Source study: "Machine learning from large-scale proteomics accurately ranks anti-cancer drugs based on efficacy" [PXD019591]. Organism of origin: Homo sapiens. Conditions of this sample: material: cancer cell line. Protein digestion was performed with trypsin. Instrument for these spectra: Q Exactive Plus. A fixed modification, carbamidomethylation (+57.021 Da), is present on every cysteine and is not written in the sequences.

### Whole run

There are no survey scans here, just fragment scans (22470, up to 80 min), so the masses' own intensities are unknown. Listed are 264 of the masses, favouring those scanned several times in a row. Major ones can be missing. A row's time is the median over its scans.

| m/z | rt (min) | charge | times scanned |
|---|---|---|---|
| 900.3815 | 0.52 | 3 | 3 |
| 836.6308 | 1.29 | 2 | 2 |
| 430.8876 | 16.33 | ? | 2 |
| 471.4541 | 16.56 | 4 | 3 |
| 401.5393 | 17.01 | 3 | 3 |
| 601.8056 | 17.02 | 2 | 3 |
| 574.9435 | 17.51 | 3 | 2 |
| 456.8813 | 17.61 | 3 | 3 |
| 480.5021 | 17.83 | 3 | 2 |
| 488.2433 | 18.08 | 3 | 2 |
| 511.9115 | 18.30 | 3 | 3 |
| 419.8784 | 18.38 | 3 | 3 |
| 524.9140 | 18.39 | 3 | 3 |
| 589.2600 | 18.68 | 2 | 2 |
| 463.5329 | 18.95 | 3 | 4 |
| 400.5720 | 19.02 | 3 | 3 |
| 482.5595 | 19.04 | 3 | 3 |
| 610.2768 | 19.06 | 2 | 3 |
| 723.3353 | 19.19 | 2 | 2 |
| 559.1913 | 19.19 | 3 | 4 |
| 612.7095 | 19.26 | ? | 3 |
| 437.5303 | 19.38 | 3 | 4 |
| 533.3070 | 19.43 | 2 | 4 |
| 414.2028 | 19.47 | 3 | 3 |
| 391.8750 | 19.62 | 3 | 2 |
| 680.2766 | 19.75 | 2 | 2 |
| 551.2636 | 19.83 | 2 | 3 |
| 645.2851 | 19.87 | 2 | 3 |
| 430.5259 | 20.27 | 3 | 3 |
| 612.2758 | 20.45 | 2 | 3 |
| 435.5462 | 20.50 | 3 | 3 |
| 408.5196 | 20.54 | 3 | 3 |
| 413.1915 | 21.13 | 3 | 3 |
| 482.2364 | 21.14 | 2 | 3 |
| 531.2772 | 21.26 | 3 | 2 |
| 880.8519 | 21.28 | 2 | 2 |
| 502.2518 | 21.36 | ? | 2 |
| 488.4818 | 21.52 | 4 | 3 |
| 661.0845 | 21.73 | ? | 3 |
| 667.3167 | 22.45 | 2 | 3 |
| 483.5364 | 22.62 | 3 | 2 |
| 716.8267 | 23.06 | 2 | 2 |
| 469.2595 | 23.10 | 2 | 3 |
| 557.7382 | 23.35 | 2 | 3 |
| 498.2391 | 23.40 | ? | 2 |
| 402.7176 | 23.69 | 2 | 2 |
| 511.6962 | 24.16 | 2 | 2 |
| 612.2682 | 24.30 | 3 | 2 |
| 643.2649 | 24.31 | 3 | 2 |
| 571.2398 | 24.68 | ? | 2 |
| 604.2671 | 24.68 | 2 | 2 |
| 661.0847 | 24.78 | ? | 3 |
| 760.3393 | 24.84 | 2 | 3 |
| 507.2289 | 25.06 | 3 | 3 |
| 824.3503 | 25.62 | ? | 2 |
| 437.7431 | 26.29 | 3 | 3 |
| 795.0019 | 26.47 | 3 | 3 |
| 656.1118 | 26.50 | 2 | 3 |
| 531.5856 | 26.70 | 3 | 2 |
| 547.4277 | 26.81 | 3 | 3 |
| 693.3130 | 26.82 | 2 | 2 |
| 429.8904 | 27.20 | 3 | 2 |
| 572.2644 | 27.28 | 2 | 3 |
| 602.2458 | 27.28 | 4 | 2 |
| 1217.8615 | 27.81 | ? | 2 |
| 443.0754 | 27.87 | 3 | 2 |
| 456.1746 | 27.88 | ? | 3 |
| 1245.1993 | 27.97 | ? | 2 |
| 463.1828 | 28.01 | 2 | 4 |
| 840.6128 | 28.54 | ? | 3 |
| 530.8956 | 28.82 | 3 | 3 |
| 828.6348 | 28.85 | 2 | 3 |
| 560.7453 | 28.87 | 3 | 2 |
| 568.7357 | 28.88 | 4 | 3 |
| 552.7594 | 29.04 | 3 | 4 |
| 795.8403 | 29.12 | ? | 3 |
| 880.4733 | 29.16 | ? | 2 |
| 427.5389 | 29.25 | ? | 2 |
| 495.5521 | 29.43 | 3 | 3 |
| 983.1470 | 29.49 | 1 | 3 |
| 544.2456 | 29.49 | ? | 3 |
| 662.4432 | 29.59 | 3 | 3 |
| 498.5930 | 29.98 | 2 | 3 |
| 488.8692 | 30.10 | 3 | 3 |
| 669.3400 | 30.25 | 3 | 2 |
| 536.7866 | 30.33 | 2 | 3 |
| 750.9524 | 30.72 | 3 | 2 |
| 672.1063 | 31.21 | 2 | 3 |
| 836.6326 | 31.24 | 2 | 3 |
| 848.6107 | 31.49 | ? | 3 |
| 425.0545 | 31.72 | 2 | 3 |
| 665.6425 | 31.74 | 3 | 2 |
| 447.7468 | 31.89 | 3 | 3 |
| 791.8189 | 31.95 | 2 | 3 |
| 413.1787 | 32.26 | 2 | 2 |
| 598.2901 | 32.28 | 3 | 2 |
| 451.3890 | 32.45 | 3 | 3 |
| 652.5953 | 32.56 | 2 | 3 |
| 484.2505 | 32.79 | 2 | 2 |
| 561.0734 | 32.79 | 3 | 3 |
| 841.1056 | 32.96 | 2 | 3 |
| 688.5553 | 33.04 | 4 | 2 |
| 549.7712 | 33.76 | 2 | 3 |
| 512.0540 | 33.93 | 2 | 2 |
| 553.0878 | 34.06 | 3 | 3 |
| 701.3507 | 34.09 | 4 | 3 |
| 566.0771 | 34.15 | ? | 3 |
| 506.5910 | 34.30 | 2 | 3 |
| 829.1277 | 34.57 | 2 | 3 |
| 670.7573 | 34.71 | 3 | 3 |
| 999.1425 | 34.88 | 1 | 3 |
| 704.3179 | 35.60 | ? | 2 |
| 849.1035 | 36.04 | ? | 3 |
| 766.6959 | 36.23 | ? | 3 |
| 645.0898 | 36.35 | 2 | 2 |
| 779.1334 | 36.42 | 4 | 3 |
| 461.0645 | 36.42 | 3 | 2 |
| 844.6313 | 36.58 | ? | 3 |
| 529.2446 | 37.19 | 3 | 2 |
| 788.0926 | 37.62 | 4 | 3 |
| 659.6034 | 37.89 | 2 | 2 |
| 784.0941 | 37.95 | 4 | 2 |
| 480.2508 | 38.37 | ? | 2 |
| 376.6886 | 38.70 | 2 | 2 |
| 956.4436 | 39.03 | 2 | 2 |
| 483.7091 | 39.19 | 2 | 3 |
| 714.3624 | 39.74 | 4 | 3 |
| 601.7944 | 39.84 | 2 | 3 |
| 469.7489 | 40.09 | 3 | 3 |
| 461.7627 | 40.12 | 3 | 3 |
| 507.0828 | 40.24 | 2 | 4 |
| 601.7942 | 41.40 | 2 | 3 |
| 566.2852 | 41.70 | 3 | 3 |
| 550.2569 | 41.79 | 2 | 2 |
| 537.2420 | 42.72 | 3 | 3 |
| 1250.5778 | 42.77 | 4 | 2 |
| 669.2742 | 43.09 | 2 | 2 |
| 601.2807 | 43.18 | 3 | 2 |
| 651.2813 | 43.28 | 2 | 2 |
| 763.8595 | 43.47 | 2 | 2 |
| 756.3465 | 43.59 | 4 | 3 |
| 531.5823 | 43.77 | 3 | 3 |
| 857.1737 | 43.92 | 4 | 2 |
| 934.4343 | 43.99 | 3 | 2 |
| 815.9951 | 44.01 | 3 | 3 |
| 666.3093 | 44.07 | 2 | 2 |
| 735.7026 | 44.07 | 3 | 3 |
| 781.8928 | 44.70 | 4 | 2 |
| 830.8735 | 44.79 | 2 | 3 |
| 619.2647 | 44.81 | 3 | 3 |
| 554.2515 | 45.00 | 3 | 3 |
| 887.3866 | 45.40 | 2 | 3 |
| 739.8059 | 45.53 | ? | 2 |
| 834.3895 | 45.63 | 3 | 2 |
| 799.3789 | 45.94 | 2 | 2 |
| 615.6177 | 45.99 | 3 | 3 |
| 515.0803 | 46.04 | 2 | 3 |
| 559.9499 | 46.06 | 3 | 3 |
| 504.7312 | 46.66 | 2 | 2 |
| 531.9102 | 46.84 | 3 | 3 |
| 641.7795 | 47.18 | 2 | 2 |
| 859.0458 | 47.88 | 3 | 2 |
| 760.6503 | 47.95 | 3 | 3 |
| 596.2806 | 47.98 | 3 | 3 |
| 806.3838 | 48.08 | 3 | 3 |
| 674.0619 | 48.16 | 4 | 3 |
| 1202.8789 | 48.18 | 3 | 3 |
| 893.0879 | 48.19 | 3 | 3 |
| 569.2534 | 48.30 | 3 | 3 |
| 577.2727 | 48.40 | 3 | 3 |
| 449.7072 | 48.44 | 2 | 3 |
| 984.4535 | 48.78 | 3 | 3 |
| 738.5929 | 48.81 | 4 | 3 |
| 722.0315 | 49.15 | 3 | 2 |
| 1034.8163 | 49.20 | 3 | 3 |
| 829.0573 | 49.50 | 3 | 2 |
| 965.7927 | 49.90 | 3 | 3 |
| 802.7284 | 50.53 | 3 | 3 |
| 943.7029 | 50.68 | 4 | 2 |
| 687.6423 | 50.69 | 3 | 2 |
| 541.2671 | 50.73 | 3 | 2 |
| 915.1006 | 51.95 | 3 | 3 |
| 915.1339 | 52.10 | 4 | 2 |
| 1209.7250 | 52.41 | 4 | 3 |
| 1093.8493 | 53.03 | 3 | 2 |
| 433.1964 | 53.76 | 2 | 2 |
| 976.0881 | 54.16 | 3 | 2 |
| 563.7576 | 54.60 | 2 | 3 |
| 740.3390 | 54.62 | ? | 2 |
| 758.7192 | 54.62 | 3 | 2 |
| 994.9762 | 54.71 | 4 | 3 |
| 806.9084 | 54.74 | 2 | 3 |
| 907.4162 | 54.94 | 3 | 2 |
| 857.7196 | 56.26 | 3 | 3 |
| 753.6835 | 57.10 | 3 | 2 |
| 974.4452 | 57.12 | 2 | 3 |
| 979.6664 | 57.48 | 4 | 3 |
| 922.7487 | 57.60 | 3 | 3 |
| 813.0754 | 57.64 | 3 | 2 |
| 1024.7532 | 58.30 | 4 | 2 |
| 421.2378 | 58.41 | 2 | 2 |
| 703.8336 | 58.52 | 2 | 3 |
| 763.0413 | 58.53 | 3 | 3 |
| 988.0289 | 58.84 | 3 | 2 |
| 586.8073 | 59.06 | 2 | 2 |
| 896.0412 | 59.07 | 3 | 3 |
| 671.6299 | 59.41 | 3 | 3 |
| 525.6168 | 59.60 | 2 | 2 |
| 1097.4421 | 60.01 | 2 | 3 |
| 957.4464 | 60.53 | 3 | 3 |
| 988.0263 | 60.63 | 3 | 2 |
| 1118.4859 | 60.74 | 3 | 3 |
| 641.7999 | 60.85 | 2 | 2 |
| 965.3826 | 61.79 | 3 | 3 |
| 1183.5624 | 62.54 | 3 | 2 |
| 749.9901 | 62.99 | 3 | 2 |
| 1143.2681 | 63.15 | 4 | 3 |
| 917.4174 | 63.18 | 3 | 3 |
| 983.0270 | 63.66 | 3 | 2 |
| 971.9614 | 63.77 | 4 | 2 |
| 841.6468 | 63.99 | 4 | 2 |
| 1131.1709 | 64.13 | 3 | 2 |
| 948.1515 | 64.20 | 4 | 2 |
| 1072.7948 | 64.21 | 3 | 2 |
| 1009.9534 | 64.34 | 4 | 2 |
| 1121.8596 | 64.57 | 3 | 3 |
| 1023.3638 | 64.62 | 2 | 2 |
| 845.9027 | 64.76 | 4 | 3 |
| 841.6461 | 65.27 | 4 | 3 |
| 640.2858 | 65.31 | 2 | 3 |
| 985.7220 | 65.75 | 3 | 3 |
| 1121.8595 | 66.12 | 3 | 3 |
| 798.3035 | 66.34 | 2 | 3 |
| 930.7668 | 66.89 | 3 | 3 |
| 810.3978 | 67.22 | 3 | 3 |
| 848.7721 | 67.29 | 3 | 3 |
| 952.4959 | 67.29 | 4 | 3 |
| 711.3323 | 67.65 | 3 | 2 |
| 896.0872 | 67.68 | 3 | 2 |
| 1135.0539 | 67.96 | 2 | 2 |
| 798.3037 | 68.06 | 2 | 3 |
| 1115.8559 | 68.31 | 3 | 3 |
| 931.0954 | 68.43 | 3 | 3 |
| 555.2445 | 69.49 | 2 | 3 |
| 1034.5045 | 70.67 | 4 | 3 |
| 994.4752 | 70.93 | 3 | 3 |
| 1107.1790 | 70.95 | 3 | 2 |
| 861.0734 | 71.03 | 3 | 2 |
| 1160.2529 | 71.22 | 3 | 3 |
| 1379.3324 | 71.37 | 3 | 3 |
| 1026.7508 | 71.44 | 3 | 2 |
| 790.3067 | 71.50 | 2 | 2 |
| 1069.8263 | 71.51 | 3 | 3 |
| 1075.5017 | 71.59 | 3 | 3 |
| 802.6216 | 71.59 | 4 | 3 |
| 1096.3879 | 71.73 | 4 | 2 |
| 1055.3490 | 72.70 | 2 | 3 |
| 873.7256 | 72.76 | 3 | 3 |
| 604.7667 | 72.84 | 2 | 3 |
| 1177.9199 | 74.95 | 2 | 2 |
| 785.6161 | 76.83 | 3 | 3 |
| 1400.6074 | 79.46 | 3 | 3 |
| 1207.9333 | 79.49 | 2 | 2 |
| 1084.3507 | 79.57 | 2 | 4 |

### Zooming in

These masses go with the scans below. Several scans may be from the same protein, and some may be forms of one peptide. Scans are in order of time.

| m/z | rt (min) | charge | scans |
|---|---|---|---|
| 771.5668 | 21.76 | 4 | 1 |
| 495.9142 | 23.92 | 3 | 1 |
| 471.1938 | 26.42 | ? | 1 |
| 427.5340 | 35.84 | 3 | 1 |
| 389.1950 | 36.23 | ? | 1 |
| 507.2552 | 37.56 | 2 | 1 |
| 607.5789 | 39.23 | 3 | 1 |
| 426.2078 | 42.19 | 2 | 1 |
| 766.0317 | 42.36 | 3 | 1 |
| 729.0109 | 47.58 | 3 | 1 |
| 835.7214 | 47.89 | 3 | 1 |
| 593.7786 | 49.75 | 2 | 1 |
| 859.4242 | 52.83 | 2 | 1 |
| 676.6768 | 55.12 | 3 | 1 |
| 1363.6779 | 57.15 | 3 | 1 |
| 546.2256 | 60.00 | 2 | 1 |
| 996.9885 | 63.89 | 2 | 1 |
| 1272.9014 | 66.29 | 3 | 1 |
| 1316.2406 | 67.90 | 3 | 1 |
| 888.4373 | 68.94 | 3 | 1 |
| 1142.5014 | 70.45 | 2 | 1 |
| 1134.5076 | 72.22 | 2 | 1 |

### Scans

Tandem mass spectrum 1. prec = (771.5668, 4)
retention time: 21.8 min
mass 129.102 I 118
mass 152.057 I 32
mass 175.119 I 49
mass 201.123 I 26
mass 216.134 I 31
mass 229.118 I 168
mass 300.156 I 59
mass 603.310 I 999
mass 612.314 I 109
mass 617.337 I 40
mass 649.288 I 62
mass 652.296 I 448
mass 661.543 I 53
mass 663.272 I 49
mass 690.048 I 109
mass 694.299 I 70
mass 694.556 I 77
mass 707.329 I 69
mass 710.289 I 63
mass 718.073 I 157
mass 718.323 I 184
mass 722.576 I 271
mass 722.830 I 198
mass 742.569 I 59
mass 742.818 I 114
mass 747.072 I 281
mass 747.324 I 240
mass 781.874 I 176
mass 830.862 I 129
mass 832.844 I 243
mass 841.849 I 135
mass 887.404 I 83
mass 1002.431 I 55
Best candidate: IDASKNEEDEGHSNSS(ph)PRHS(ph)EAATAQR (confidence 70%); IDASKNEEDEGHS(ph)NSS(ph)PRHSEAATAQR (confidence 5%); IDASKNEEDEGHSNSS(ph)PRHSEAAT(ph)AQR (confidence 5%); IDASKNEEDEGHSNS(ph)S(ph)PRHSEAATAQR (confidence 5%)
Same sequence; the site is what is uncertain.
Protein: Heterogeneous nuclear ribonucleoprotein D0 (HNRNPD, Q14103)
Assignments for the leading candidate:
y1	175.119
a2	201.123
SK internal	216.134
b2	229.118
b3	300.156
y11-98^2	603.310
y6	617.337
y11^2	652.296
b12^2	663.272
precursor-98^4	747.072
precursor-98^4 isotope	747.324
y15-98^2	830.862
b16-98^2	841.849
b8	887.404
b9	1002.431

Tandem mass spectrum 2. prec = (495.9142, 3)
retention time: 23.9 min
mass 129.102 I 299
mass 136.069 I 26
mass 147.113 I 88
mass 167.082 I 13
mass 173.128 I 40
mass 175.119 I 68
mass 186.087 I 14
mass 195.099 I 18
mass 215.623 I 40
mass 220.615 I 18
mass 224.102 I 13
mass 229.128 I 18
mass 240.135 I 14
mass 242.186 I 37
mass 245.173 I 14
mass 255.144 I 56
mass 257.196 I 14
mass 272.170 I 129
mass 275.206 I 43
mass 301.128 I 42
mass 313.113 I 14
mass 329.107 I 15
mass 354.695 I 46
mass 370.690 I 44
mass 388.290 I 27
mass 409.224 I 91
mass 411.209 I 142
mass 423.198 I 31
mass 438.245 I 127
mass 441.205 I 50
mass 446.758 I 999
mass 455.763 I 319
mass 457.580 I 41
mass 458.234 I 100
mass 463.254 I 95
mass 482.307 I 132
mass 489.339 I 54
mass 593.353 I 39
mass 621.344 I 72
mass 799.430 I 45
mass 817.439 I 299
Best candidate: KQNSLGS(ph)SDTLKK (confidence 60%); KQNSLGSS(ph)DTLKK (confidence 40%)
Same sequence; the site is what is uncertain.
Protein: Lysosomal-trafficking regulator (LYST, Q99698)
Assignments for the leading candidate:
y1-18	129.102
y1	147.113
b4-18^2	220.615
b2-17	240.135
y4^2	245.173
y2-18	257.196
y2	275.206
y3	388.290
y8-98^2	409.224
b4-17	441.205
b4	458.234
precursor-98^3	463.254
y4	489.339
y8-98	817.439

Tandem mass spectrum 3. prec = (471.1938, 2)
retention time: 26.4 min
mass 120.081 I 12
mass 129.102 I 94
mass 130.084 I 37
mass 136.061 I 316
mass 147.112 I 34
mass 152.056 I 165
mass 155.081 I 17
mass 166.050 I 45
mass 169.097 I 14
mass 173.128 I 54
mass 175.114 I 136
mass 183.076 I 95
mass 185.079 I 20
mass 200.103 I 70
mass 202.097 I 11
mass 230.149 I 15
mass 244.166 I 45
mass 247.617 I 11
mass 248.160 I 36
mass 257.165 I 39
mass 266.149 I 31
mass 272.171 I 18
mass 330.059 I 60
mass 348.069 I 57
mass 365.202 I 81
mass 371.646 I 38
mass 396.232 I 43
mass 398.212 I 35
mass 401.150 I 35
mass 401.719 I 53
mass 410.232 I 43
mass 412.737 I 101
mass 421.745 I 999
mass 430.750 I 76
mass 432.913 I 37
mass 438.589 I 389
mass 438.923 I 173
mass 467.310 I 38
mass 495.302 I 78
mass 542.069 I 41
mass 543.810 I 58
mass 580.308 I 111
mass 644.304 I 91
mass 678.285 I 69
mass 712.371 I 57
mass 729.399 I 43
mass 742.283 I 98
Best candidate: AQPS(ph)M(ox)SPK (confidence 45%); AQPSM(ox)S(ph)PK (confidence 40%)
Same sequence; the site is what is uncertain.
Protein: Cytoplasmic 60S subunit biogenesis factor ZNF622 (ZNF622, Q969S3)
Assignments for the leading candidate:
y1-18	129.102
y1-17	130.084
y1	147.112
b2-17	183.076
b2	200.103
y2	244.166
y6^2	371.646
y6-98	644.304
y6-64	678.285
y6	742.283

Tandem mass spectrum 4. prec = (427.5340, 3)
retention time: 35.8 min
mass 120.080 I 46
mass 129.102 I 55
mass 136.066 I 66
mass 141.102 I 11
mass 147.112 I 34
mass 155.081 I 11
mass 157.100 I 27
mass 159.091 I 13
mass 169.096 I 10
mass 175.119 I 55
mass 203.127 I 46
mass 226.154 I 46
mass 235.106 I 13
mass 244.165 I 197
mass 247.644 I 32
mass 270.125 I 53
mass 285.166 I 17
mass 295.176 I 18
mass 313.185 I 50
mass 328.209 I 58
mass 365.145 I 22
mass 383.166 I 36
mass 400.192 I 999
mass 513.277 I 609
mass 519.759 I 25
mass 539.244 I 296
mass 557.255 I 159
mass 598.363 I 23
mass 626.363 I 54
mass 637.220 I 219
Best candidate: RAGDLLEDS(ph)PK (confidence 99%)
Protein: Hepatoma-derived growth factor (HDGF, P51858)
Assignments:
y1-18	129.102
y1	147.112
y2-18	226.154
y2	244.165
b3	285.166
y3-98	313.185
b4-17	383.166
b4	400.192
b5	513.277
y5-98	557.255
a6	598.363
b6	626.363
y5-18	637.220

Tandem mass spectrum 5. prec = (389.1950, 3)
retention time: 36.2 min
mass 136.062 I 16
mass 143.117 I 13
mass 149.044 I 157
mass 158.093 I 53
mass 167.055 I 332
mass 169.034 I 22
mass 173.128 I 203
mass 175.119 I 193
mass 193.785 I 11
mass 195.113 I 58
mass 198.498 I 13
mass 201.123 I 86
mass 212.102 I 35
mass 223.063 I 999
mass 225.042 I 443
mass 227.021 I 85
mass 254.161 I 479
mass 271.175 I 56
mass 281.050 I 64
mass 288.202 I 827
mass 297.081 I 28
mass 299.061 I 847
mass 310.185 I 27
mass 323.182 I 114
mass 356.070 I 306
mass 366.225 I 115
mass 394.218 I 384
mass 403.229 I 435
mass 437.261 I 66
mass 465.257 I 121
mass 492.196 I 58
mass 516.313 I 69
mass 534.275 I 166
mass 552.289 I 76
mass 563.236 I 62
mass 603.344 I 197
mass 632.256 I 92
Best candidate: RPS(ph)AASIDLR (confidence 99%)
Protein: PML-RARA-regulated adapter molecule 1 (PRAM1, Q96QH2)
Assignments:
y1-17	158.093
SI-28 internal	173.128
y1	175.119
SI internal	201.123
b2	254.161
y2-17	271.175
y2	288.202
b3-98	323.182
b4-98	394.218
y3	403.229
b5-98	465.257
b4	492.196
y4	516.313
b6-98	552.289
b5	563.236
y5	603.344
b6-18	632.256

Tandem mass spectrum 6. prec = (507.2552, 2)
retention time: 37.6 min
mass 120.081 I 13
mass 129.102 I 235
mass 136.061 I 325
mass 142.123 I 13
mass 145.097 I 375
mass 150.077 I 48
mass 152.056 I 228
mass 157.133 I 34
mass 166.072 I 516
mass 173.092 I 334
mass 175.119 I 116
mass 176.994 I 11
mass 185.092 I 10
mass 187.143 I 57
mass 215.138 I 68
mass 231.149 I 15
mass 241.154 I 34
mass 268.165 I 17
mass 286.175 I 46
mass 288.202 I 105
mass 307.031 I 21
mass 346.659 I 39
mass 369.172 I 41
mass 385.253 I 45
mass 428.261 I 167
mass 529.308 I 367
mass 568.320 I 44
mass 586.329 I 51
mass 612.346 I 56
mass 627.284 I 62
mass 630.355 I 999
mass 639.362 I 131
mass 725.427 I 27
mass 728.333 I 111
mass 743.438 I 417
Best candidate: TAITTAS(ph)IR (confidence 95%)
Protein: Hyccin 2 (HYCC2, Q8IXS8)
Assignments:
a2	145.097
b2	173.092
y1	175.119
IT-28 internal	187.143
IT internal	215.138
b3-18	268.165
b3	286.175
y2	288.202
y4-98	428.261
y5-98	529.308
y5	627.284
y6-98	630.355
y6	728.333
y7-98	743.438

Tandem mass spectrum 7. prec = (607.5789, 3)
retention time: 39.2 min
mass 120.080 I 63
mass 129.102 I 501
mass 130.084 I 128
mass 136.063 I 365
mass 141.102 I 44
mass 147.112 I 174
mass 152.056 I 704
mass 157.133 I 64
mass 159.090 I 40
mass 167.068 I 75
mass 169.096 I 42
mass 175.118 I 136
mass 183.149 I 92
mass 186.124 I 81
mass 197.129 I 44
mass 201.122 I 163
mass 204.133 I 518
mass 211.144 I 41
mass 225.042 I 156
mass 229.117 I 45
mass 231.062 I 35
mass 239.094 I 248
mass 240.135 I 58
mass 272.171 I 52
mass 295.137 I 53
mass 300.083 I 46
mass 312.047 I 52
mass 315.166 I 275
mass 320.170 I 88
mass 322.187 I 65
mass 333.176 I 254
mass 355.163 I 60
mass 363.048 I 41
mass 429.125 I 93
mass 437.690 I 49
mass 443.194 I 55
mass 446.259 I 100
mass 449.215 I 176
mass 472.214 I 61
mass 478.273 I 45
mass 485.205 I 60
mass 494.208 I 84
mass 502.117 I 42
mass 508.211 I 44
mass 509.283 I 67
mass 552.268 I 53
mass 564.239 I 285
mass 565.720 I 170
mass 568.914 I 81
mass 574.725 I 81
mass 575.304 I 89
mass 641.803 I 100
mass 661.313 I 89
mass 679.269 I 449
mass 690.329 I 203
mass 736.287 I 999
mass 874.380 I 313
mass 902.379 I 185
Best candidate: RYEDDGIS(ph)DDEIEGK (confidence 99%)
Protein: Lysine-specific demethylase 2A (KDM2A, Q9Y2K7)
Assignments:
y1-18	129.102
y1-17	130.084
y1	147.112
y2-18	186.124
y2	204.133
DD internal	231.062
y3-18	315.166
b2	320.170
y3	333.176
y8-98^2	437.690
y4	446.259
b3	449.215
b4	564.239
b10-98^2	574.725
y5	575.304
b5	679.269
y6	690.329
b6	736.287
y8-98	874.380

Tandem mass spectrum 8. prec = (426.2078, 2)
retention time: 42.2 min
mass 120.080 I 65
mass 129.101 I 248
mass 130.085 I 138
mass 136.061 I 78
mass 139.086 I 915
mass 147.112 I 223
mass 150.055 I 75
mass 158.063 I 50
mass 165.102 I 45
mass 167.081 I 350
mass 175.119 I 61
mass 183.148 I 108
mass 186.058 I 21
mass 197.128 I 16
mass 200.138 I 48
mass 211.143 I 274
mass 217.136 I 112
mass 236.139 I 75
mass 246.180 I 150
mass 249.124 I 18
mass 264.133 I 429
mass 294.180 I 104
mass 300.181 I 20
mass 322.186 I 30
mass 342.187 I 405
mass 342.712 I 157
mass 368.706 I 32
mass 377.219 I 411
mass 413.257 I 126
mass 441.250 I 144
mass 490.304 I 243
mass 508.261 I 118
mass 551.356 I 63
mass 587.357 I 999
Best candidate: S(ph)PPLMVK (confidence 98%)
Protein: Rho GTPase-activating protein 24 (ARHGAP24, Q8N264)
Assignments:
y1-18	129.101
y1-17	130.085
y1	147.112
b2-98	167.081
PL-28 internal	183.148
PL internal	211.143
y2	246.180
b3-98	264.133
y5^2	294.180
y6^2	342.712
y3	377.219
PLMV internal	441.250
y4	490.304
b5-98	508.261
y5	587.357

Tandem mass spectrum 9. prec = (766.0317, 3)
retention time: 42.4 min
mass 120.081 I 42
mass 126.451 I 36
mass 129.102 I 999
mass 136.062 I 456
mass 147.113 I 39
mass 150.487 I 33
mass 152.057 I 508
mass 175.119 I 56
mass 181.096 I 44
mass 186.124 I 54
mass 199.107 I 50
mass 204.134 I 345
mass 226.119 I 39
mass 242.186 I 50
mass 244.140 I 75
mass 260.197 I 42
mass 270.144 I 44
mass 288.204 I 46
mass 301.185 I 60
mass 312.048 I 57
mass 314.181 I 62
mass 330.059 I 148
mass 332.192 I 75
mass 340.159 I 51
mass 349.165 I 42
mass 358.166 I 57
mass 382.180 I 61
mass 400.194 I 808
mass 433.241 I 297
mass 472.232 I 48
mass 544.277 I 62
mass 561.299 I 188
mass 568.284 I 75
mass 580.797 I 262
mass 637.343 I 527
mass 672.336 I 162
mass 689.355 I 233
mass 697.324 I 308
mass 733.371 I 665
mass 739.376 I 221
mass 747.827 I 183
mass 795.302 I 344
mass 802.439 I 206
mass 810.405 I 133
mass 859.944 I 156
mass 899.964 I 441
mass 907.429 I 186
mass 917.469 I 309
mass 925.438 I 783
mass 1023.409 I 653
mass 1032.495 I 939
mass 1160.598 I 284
Best candidate: RSSS(ph)PAELDLKDDLQQTQGK (confidence 80%); RSS(ph)SPAELDLKDDLQQTQGK (confidence 10%)
Same sequence; the site is what is uncertain.
Protein: Ral GTPase-activating protein subunit alpha-2 (RALGAPA2, Q2PPJ7)
Assignments for the leading candidate:
y1-18	129.102
y1	147.113
y2-18	186.124
y2	204.134
LK internal	242.186
b2	244.140
y3-18	314.181
y3	332.192
b7-98^2	349.165
b4-98	400.194
y4	433.241
y5-17	544.277
y5	561.299
b6-98	568.284
y10^2	580.797
y11^2	637.343
y6-17	672.336
y6	689.355
b7-98	697.324
precursor-98^3	733.371
b13^2	747.827
b7	795.302
y7	802.439
b8-98	810.405
y16^2	899.964
y8	917.469
b9-98	925.438
b9	1023.409
y9	1032.495
y10	1160.598

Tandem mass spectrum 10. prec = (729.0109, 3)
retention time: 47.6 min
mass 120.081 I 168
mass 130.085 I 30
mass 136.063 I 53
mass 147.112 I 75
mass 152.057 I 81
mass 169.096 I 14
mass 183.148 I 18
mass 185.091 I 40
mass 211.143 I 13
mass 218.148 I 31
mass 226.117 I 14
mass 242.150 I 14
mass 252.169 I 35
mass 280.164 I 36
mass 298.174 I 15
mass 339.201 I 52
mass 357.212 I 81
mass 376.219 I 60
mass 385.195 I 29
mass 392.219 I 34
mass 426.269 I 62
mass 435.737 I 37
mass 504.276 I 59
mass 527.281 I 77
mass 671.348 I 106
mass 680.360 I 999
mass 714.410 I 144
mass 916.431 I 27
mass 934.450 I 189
Best candidate: SPLQTPSSGQFSSS(ph)PIQASAK (confidence 90%)
Protein: Protein aurora borealis (BORA, Q6PGQ7)
Assignments:
imm. F	120.081
y1-17	130.085
y1	147.112
b2	185.091
y2	218.148
b3-18	280.164
b3	298.174
PLQ internal	339.201
y4	376.219
y8-98^2	392.219
y9-98^2	435.737
y5	504.276
b5	527.281
y7	714.410

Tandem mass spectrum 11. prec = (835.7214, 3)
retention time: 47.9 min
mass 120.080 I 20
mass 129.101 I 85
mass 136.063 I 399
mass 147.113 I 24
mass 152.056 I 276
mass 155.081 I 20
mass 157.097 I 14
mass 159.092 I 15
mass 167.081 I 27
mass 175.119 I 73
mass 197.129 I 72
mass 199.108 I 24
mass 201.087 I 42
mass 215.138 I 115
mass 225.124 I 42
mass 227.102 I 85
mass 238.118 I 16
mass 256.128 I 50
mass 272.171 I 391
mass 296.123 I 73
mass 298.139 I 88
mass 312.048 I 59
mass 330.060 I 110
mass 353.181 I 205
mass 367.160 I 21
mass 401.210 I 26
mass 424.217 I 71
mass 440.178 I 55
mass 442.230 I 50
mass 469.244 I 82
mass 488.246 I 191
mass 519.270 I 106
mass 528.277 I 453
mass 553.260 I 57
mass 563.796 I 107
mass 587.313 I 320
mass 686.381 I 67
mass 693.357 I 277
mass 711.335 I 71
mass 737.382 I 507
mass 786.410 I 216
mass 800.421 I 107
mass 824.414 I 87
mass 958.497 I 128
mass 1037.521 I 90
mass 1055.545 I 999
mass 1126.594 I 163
Best candidate: ELQAEATVSGS(ph)PEAPGTNVVSEPR (confidence 70%); ELQAEAT(ph)VSGSPEAPGTNVVSEPR (confidence 10%); ELQAEATVS(ph)GSPEAPGTNVVSEPR (confidence 5%)
Same sequence; the site is what is uncertain.
Protein: UBX domain-containing protein 6 (UBXN6, Q9BZV1)
Assignments for the leading candidate:
PG internal	155.081
y1	175.119
PE-28 internal	199.108
AE internal	201.087
a2	215.138
b2-18	225.124
PE internal	227.102
PGT-18 internal	238.118
PGT internal	256.128
y2	272.171
PEA internal	298.139
b3-18	353.181
y3	401.210
b4-18	424.217
b4	442.230
y4	488.246
y10-18^2	519.270
y10^2	528.277
b5-18	553.260
y11^2	563.796
y5	587.313
y6	686.381
y7	800.421
b8-18	824.414
y9	958.497
y10	1055.545
y11	1126.594

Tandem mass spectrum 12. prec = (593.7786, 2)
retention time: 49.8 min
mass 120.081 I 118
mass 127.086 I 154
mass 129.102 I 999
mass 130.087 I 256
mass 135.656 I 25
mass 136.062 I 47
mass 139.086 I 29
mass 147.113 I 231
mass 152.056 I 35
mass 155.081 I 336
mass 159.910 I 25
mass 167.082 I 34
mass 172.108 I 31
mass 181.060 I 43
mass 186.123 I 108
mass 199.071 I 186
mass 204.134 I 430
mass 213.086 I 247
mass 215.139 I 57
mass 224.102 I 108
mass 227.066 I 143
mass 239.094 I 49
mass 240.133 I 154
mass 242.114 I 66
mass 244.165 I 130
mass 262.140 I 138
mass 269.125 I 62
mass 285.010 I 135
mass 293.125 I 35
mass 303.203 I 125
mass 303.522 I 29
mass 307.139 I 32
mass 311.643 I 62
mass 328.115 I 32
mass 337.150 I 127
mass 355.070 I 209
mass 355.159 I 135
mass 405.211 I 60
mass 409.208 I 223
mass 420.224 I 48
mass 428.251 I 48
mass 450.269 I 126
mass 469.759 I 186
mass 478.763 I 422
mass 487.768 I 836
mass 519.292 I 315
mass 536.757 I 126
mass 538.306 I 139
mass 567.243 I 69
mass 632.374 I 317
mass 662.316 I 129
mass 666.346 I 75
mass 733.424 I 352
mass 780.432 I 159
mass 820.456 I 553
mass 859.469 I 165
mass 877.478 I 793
Best candidate: none found

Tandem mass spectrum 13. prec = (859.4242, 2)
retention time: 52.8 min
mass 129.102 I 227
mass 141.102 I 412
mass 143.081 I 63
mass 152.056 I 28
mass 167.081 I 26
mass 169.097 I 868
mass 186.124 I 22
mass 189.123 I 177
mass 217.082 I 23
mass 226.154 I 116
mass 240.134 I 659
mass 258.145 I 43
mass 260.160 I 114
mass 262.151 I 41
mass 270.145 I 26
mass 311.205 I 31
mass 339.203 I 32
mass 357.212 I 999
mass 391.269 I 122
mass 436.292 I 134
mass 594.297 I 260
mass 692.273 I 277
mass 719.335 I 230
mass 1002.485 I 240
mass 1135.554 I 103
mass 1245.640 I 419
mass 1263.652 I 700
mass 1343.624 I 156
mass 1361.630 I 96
Best candidate: KPPLPSSASES(ph)SLPAAV (confidence 20%); KPPLPSSAS(ph)ESSLPAAV (confidence 20%); KPPLPSS(ph)ASESSLPAAV (confidence 20%); KPPLPS(ph)SASESSLPAAV (confidence 20%)
Same sequence; the site is what is uncertain.
Protein: PML-RARA-regulated adapter molecule 1 (PRAM1, Q96QH2)
Assignments for the leading candidate:
y2	189.123
b2	226.154
PAA internal	240.134
y3	260.160
y4-18	339.203
y4	357.212
b4	436.292
b13-98	1263.652
b13-18	1343.624
b13	1361.630

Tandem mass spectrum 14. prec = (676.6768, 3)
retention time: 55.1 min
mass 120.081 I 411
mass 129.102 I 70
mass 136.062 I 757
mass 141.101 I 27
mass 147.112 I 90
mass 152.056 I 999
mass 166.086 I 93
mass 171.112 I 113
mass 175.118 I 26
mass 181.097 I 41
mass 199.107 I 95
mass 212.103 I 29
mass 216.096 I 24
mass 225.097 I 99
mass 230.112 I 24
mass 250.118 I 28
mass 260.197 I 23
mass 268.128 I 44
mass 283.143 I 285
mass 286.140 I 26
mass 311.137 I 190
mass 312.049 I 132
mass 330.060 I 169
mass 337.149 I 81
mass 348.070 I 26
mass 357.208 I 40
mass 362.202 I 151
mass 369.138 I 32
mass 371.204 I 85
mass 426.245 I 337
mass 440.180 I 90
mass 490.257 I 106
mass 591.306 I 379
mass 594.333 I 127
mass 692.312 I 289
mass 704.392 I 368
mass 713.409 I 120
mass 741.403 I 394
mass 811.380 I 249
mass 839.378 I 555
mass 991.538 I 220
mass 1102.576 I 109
Best candidate: SRS(ph)LPAFPTSSLLTQSQK (confidence 60%); S(ph)RSLPAFPTSSLLTQSQK (confidence 35%)
Same sequence; the site is what is uncertain.
Protein: Lysosomal-trafficking regulator (LYST, Q99698)
Assignments for the leading candidate:
imm. F	120.081
y1-18	129.102
y1	147.112
PT-28 internal	171.112
PT-18 internal	181.097
PT internal	199.107
TQ-18 internal	212.103
QS internal	216.096
TQ internal	230.112
PTS-18 internal	268.128
PTS internal	286.140
b5^2	311.137
y3	362.202
b7-98^2	371.204
b4-98	426.245
y4	490.257
y5	591.306
b6-98	594.333
b6	692.312
y6	704.392
b7-98	741.403
a7	811.380
b7	839.378
y9	991.538

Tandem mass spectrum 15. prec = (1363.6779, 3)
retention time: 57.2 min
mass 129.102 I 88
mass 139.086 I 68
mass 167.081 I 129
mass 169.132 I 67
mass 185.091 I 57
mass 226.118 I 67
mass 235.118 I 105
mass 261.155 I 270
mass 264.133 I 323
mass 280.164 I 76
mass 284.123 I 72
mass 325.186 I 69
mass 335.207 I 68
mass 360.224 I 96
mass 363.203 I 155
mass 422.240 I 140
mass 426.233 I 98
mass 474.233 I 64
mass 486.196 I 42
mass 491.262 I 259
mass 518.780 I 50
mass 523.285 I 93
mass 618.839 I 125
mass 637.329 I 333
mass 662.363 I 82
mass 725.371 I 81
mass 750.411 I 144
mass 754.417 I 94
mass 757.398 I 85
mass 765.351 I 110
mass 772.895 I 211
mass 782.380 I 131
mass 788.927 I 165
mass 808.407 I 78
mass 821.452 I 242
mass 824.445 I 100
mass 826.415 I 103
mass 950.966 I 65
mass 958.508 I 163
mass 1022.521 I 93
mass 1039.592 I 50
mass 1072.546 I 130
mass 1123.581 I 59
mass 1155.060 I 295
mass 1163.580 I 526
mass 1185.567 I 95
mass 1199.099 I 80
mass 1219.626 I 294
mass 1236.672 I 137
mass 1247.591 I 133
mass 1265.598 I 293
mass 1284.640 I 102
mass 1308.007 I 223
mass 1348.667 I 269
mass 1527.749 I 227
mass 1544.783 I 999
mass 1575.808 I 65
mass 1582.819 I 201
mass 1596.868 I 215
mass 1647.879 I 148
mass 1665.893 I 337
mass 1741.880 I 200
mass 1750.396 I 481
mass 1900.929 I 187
Best candidate: S(ph)PPVQPHTPVTISLGTAPSLQNNQPVEFNHAINYVNK (confidence 60%); SPPVQPHT(ph)PVTISLGTAPSLQNNQPVEFNHAINYVNK (confidence 40%)
Same sequence; the site is what is uncertain.
Protein: Paired amphipathic helix protein Sin3a (SIN3A, Q96ST3)
Assignments for the leading candidate:
y1-18	129.102
b2-98	167.081
PS internal	185.091
QP internal	226.118
PH internal	235.118
y2	261.155
b3-98	264.133
PVQ internal	325.186
y3	360.224
b4-98	363.203
PPVQ internal	422.240
PSLQ internal	426.233
b5-98	491.262
y4	523.285
b12-98^2	618.839
y5	637.329
b7-98	725.371
y6	750.411
y13^2	772.895
y7	821.452
b8-98	826.415
y16^2	950.966
y8	958.508
y9	1072.546
b11-98	1123.581
y20-17^2	1155.060
y20^2	1163.580
y21^2	1199.099
y10	1219.626
b12-98	1236.672
y36^3	1308.007
y11	1348.667
y13-17	1527.749
y13	1544.783
b17-98	1665.893
y32-18^2	1741.880
y16	1900.929

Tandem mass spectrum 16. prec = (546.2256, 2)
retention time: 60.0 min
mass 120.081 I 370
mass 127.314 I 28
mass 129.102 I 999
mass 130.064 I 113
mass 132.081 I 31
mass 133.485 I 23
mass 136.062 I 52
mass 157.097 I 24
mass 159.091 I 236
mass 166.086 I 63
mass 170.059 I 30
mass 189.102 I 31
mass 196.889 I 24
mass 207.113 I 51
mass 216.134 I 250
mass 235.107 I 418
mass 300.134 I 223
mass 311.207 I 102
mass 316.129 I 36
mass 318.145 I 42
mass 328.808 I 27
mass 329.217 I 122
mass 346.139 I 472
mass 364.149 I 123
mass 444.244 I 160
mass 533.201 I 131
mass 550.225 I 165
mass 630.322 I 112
Best candidate: SKLDWES(ph)F (confidence 99%)
Protein: Craniofacial development protein 1 (CFDP1, Q9UEE9)
Assignments:
imm. F	120.081
imm. W	159.091
y1	166.086
b2	216.134
y2-98	235.107
b3-18	311.207
WE internal	316.129
b3	329.217
y3-98	364.149
b4	444.244
y4-98	550.225
b5	630.322

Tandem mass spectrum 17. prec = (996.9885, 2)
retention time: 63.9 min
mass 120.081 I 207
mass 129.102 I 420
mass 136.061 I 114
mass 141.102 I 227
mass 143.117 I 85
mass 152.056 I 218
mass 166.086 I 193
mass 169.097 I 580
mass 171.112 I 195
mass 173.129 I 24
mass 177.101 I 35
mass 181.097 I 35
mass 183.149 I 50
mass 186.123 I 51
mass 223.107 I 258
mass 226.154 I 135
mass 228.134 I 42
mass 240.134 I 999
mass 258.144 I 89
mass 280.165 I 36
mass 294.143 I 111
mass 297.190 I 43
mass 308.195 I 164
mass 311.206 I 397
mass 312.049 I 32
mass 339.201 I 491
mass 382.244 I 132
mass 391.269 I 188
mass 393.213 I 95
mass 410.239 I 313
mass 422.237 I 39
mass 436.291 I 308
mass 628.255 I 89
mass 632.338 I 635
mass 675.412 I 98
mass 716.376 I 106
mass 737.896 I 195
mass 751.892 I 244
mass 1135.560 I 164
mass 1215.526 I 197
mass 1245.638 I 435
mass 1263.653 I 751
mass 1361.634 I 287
Best candidate: KPPLPS(ph)SASESSLPAAVAGF (confidence 25%); KPPLPSSASES(ph)SLPAAVAGF (confidence 20%); KPPLPSS(ph)ASESSLPAAVAGF (confidence 20%); KPPLPSSAS(ph)ESSLPAAVAGF (confidence 15%)
Same sequence; the site is what is uncertain.
Protein: PML-RARA-regulated adapter molecule 1 (PRAM1, Q96QH2), if the peptide is right
Assignments for the leading candidate:
imm. F	120.081
y1	166.086
y2	223.107
b2	226.154
VAG internal	228.134
PAA internal	240.134
y3	294.143
PPL internal	308.195
PAAV internal	339.201
y4	393.213
PAAVA internal	410.239
b4	436.291
y7	632.338
b15-98^2	716.376
b16-98^2	751.892
y12	1135.560
b13-98	1263.653
b13	1361.634

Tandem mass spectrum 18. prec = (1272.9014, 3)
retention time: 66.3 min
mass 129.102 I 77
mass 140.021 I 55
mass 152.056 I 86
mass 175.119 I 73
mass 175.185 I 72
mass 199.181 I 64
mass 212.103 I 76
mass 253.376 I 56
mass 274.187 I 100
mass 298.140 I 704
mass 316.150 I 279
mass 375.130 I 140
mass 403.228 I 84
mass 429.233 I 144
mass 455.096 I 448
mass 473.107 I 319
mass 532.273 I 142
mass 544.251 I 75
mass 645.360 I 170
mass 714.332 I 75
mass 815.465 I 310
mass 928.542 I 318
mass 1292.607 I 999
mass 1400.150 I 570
Best candidate: DSLLDTSSVSEPNVSFVSHCADSNS(ph)GDIAVIEEVR isolated at M+1 (confidence 35%); DSLLDTSSVSEPNVSFVSHCADS(ph)NSGDIAVIEEVR isolated at M+1 (confidence 25%); DSLLDTSSVSEPNVSFVS(ph)HCADSNSGDIAVIEEVR isolated at M+1 (confidence 15%); DSLLDTSSVSEPNVS(ph)FVSHCADSNSGDIAVIEEVR isolated at M+1 (confidence 10%)
Same sequence; the site is what is uncertain.
Protein: General transcription factor 3C polypeptide 1 (GTF3C1, Q12789)
Assignments for the leading candidate:
y1	175.119
PN internal	212.103
y2	274.187
b3-18	298.140
b3	316.150
y3	403.228
b4	429.233
y4	532.273
y5	645.360
b7-18	714.332
y7	815.465
y8	928.542
y24-98^2	1292.607

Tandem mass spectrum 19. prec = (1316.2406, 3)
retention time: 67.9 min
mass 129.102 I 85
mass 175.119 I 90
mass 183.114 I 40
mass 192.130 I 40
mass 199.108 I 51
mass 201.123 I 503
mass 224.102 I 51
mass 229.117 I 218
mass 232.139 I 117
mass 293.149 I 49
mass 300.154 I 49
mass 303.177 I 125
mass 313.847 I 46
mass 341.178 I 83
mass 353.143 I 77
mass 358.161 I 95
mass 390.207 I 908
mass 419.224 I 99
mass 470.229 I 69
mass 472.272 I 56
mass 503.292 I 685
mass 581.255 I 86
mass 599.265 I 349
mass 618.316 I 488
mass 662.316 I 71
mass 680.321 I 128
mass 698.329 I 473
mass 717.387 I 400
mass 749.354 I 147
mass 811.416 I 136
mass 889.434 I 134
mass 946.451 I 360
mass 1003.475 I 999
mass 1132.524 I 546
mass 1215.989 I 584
Best candidate: DLETGT(ph)VLFEIAKPCVSDQEEDEEEGGGDVDISAGR (confidence 45%); DLETGTVLFEIAKPCVS(ph)DQEEDEEEGGGDVDISAGR (confidence 25%); DLET(ph)GTVLFEIAKPCVSDQEEDEEEGGGDVDISAGR (confidence 20%)
Same sequence; the site is what is uncertain.
Protein: Protein unc-119 homolog B (UNC119B, A6NIH7)
Assignments for the leading candidate:
y1	175.119
a2	201.123
b2	229.117
y2	232.139
y3	303.177
b3	358.161
y4	390.207
y5	503.292
b6-98	599.265
y6	618.316
b7-98	698.329
y7	717.387
b13^2	749.354
b8-98	811.416
y9	889.434
y10	946.451
y11	1003.475
y12	1132.524

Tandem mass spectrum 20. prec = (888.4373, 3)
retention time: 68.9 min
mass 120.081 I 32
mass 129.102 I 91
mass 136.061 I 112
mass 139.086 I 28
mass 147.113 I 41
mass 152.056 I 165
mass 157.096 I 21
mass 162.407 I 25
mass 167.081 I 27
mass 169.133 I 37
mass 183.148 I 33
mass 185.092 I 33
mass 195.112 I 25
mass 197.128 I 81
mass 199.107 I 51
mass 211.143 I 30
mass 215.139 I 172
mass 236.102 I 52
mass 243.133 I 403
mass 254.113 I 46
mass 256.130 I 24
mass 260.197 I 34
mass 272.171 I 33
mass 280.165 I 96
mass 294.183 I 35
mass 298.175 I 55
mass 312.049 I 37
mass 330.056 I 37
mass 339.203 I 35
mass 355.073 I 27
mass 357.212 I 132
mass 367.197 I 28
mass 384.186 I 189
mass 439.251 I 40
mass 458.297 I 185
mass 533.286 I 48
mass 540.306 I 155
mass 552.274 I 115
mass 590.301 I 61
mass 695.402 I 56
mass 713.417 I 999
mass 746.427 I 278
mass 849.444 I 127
Best candidate: IEIPVT(ph)PTGQSVPSS(ph)PSIPGTPTLK (confidence 35%); IEIPVTPTGQS(ph)VPSS(ph)PSIPGTPTLK (confidence 20%); IEIPVT(ph)PTGQSVPSSPS(ph)IPGTPTLK (confidence 10%); IEIPVTPTGQS(ph)VPSSPS(ph)IPGTPTLK (confidence 5%)
Same sequence; the site is what is uncertain.
Protein: mRNA (2'-O-methyladenosine-N(6)-)-methyltransferase (PCIF1, Q9H4Z3), if the peptide is right
Assignments for the leading candidate:
y1-18	129.102
y1	147.113
PS-28 internal	157.096
PS-18 internal	167.081
PV-28 internal	169.133
IP-28 internal	183.148
PS internal	185.092
PV internal	197.128
PT internal	199.107
IP internal	211.143
a2	215.139
b2	243.133
PTG internal	256.130
y2	260.197
PSI-18 internal	280.165
PSI internal	298.175
y7^2	357.212
PTGQ internal	384.186
EIPV internal	439.251
y4	458.297
y11-98^2	540.306
y7-18	695.402
y7	713.417

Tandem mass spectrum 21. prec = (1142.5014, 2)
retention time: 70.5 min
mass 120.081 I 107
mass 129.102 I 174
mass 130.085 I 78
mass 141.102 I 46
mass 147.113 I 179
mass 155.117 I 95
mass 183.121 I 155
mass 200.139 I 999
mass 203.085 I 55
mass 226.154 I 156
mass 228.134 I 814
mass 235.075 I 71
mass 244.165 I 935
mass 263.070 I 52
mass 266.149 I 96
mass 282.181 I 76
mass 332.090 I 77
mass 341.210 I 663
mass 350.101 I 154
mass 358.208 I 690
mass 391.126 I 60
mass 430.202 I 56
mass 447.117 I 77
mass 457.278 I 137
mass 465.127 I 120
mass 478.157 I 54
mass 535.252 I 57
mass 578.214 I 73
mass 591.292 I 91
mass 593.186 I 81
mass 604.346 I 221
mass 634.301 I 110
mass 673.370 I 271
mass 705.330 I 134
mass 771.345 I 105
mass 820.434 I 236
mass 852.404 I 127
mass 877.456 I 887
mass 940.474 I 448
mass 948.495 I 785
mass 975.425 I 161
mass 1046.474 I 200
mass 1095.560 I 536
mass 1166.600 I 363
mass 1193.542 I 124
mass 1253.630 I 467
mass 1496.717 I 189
Best candidate: NLIDSM(ox)DQSAFAGFS(ph)FVNPK (confidence 99%)
Protein: Protein kinase C delta type (PRKCD, Q05655)
Assignments:
imm. F	120.081
y1-18	129.102
y1-17	130.085
y1	147.113
a2	200.139
y2-18	226.154
b2	228.134
SM(ox) internal	235.075
y2	244.165
M(ox)D internal	263.070
DSM(ox)-18 internal	332.090
DSM(ox) internal	350.101
y3	358.208
M(ox)DQ internal	391.126
y4	457.278
DSM(ox)D internal	465.127
SM(ox)DQ internal	478.157
y5	604.346
y6-98	673.370
y6	771.345
y7-98	820.434
y8-98	877.456
y9-98	948.495
y8	975.425
y9	1046.474
y10-98	1095.560
y11-98	1166.600
y10	1193.542
y12-98	1253.630
y14-98	1496.717

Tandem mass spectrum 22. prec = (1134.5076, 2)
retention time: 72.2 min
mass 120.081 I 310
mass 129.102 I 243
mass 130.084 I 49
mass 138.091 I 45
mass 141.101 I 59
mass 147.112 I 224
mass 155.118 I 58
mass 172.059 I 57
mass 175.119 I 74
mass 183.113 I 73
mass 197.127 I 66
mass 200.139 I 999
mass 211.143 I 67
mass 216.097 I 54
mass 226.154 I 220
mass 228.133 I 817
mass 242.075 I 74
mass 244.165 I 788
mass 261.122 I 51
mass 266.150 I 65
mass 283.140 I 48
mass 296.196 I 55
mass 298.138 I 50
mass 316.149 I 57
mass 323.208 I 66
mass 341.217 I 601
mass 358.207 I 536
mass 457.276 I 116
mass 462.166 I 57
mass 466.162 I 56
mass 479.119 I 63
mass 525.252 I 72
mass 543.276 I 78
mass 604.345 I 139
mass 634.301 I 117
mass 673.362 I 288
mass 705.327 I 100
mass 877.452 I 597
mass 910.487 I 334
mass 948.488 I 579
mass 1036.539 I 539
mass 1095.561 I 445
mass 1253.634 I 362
Compared with scan 21, this peptide measures about 15.99 Da lighter. Shared peaks include that scan's b2, y1, y2, y3, y4 and y5.
Best candidate: NLIDSMDQSAFAGFS(ph)FVNPK (confidence 99%)
Protein: Protein kinase C delta type (PRKCD, Q05655)
Assignments:
imm. F	120.081
y1-18	129.102
y1-17	130.084
y1	147.112
a2	200.139
QS internal	216.097
y2-18	226.154
b2	228.133
y2	244.165
IDS-18 internal	298.138
IDS internal	316.149
b3-18	323.208
b3	341.217
y3	358.207
y4	457.276
SMDQ internal	462.166
b5	543.276
y5	604.345
y6-98	673.362
y8-98	877.452
y9-98	948.488
y10-98	1095.561
y12-98	1253.634

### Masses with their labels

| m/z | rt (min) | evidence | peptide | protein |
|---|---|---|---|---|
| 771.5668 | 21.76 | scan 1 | IDASKNEEDEGHSNSS(ph)PRHS(ph)EAATAQR (site uncertain) | HNRNPD |
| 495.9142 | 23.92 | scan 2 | KQNSLGS(ph)SDTLKK (site uncertain) | LYST |
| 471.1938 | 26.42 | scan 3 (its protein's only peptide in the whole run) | AQPS(ph)M(ox)SPK (site uncertain) | ZNF622 (rests on one peptide) |
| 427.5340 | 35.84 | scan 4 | RAGDLLEDS(ph)PK | HDGF |
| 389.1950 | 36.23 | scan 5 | RPS(ph)AASIDLR | PRAM1 |
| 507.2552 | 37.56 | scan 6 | TAITTAS(ph)IR | HYCC2 |
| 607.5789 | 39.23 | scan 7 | RYEDDGIS(ph)DDEIEGK | KDM2A |
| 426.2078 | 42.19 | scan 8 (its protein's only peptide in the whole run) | S(ph)PPLMVK | ARHGAP24 (rests on one peptide) |
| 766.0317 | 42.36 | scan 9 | RSSS(ph)PAELDLKDDLQQTQGK (site uncertain) | RALGAPA2 |
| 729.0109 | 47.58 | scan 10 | SPLQTPSSGQFSSS(ph)PIQASAK | BORA |
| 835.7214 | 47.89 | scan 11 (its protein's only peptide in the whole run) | ELQAEATVSGS(ph)PEAPGTNVVSEPR (site uncertain) | UBXN6 (rests on one peptide) |
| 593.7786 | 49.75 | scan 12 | unlabelled | - |
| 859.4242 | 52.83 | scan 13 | KPPLPSSASES(ph)SLPAAV (site uncertain) | PRAM1 |
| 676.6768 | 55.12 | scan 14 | SRS(ph)LPAFPTSSLLTQSQK (site uncertain) | LYST |
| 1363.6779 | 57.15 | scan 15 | S(ph)PPVQPHTPVTISLGTAPSLQNNQPVEFNHAINYVNK (site uncertain) | SIN3A |
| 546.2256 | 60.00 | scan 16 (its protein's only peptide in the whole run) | SKLDWES(ph)F | CFDP1 (rests on one peptide) |
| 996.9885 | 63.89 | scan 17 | KPPLPS(ph)SASESSLPAAVAGF (only a guess) | PRAM1, if the peptide is right |
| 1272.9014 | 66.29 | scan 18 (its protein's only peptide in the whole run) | DSLLDTSSVSEPNVSFVSHCADSNS(ph)GDIAVIEEVR isolated at M+1 (site uncertain) | GTF3C1 (rests on one peptide) |
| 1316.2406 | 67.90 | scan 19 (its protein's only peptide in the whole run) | DLETGT(ph)VLFEIAKPCVSDQEEDEEEGGGDVDISAGR (site uncertain) | UNC119B (rests on one peptide) |
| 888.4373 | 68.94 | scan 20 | IEIPVT(ph)PTGQSVPSS(ph)PSIPGTPTLK (only a guess) | PCIF1, if the peptide is right |
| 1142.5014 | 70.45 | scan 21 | NLIDSM(ox)DQSAFAGFS(ph)FVNPK | PRKCD |
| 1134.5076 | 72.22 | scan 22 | NLIDSMDQSAFAGFS(ph)FVNPK | PRKCD |

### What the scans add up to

- Scans 2 and 14: 2 peptides of Lysosomal-trafficking regulator (LYST, Q99698). These scans cover residues 2103-2120 and 2146-2158 of its 3801 residues.
- Scans 5 and 13: 2 peptides of PML-RARA-regulated adapter molecule 1 (PRAM1, Q96QH2). These scans cover residues 381-397 and 471-480 of its 670 residues. Scan 17 may belong here too.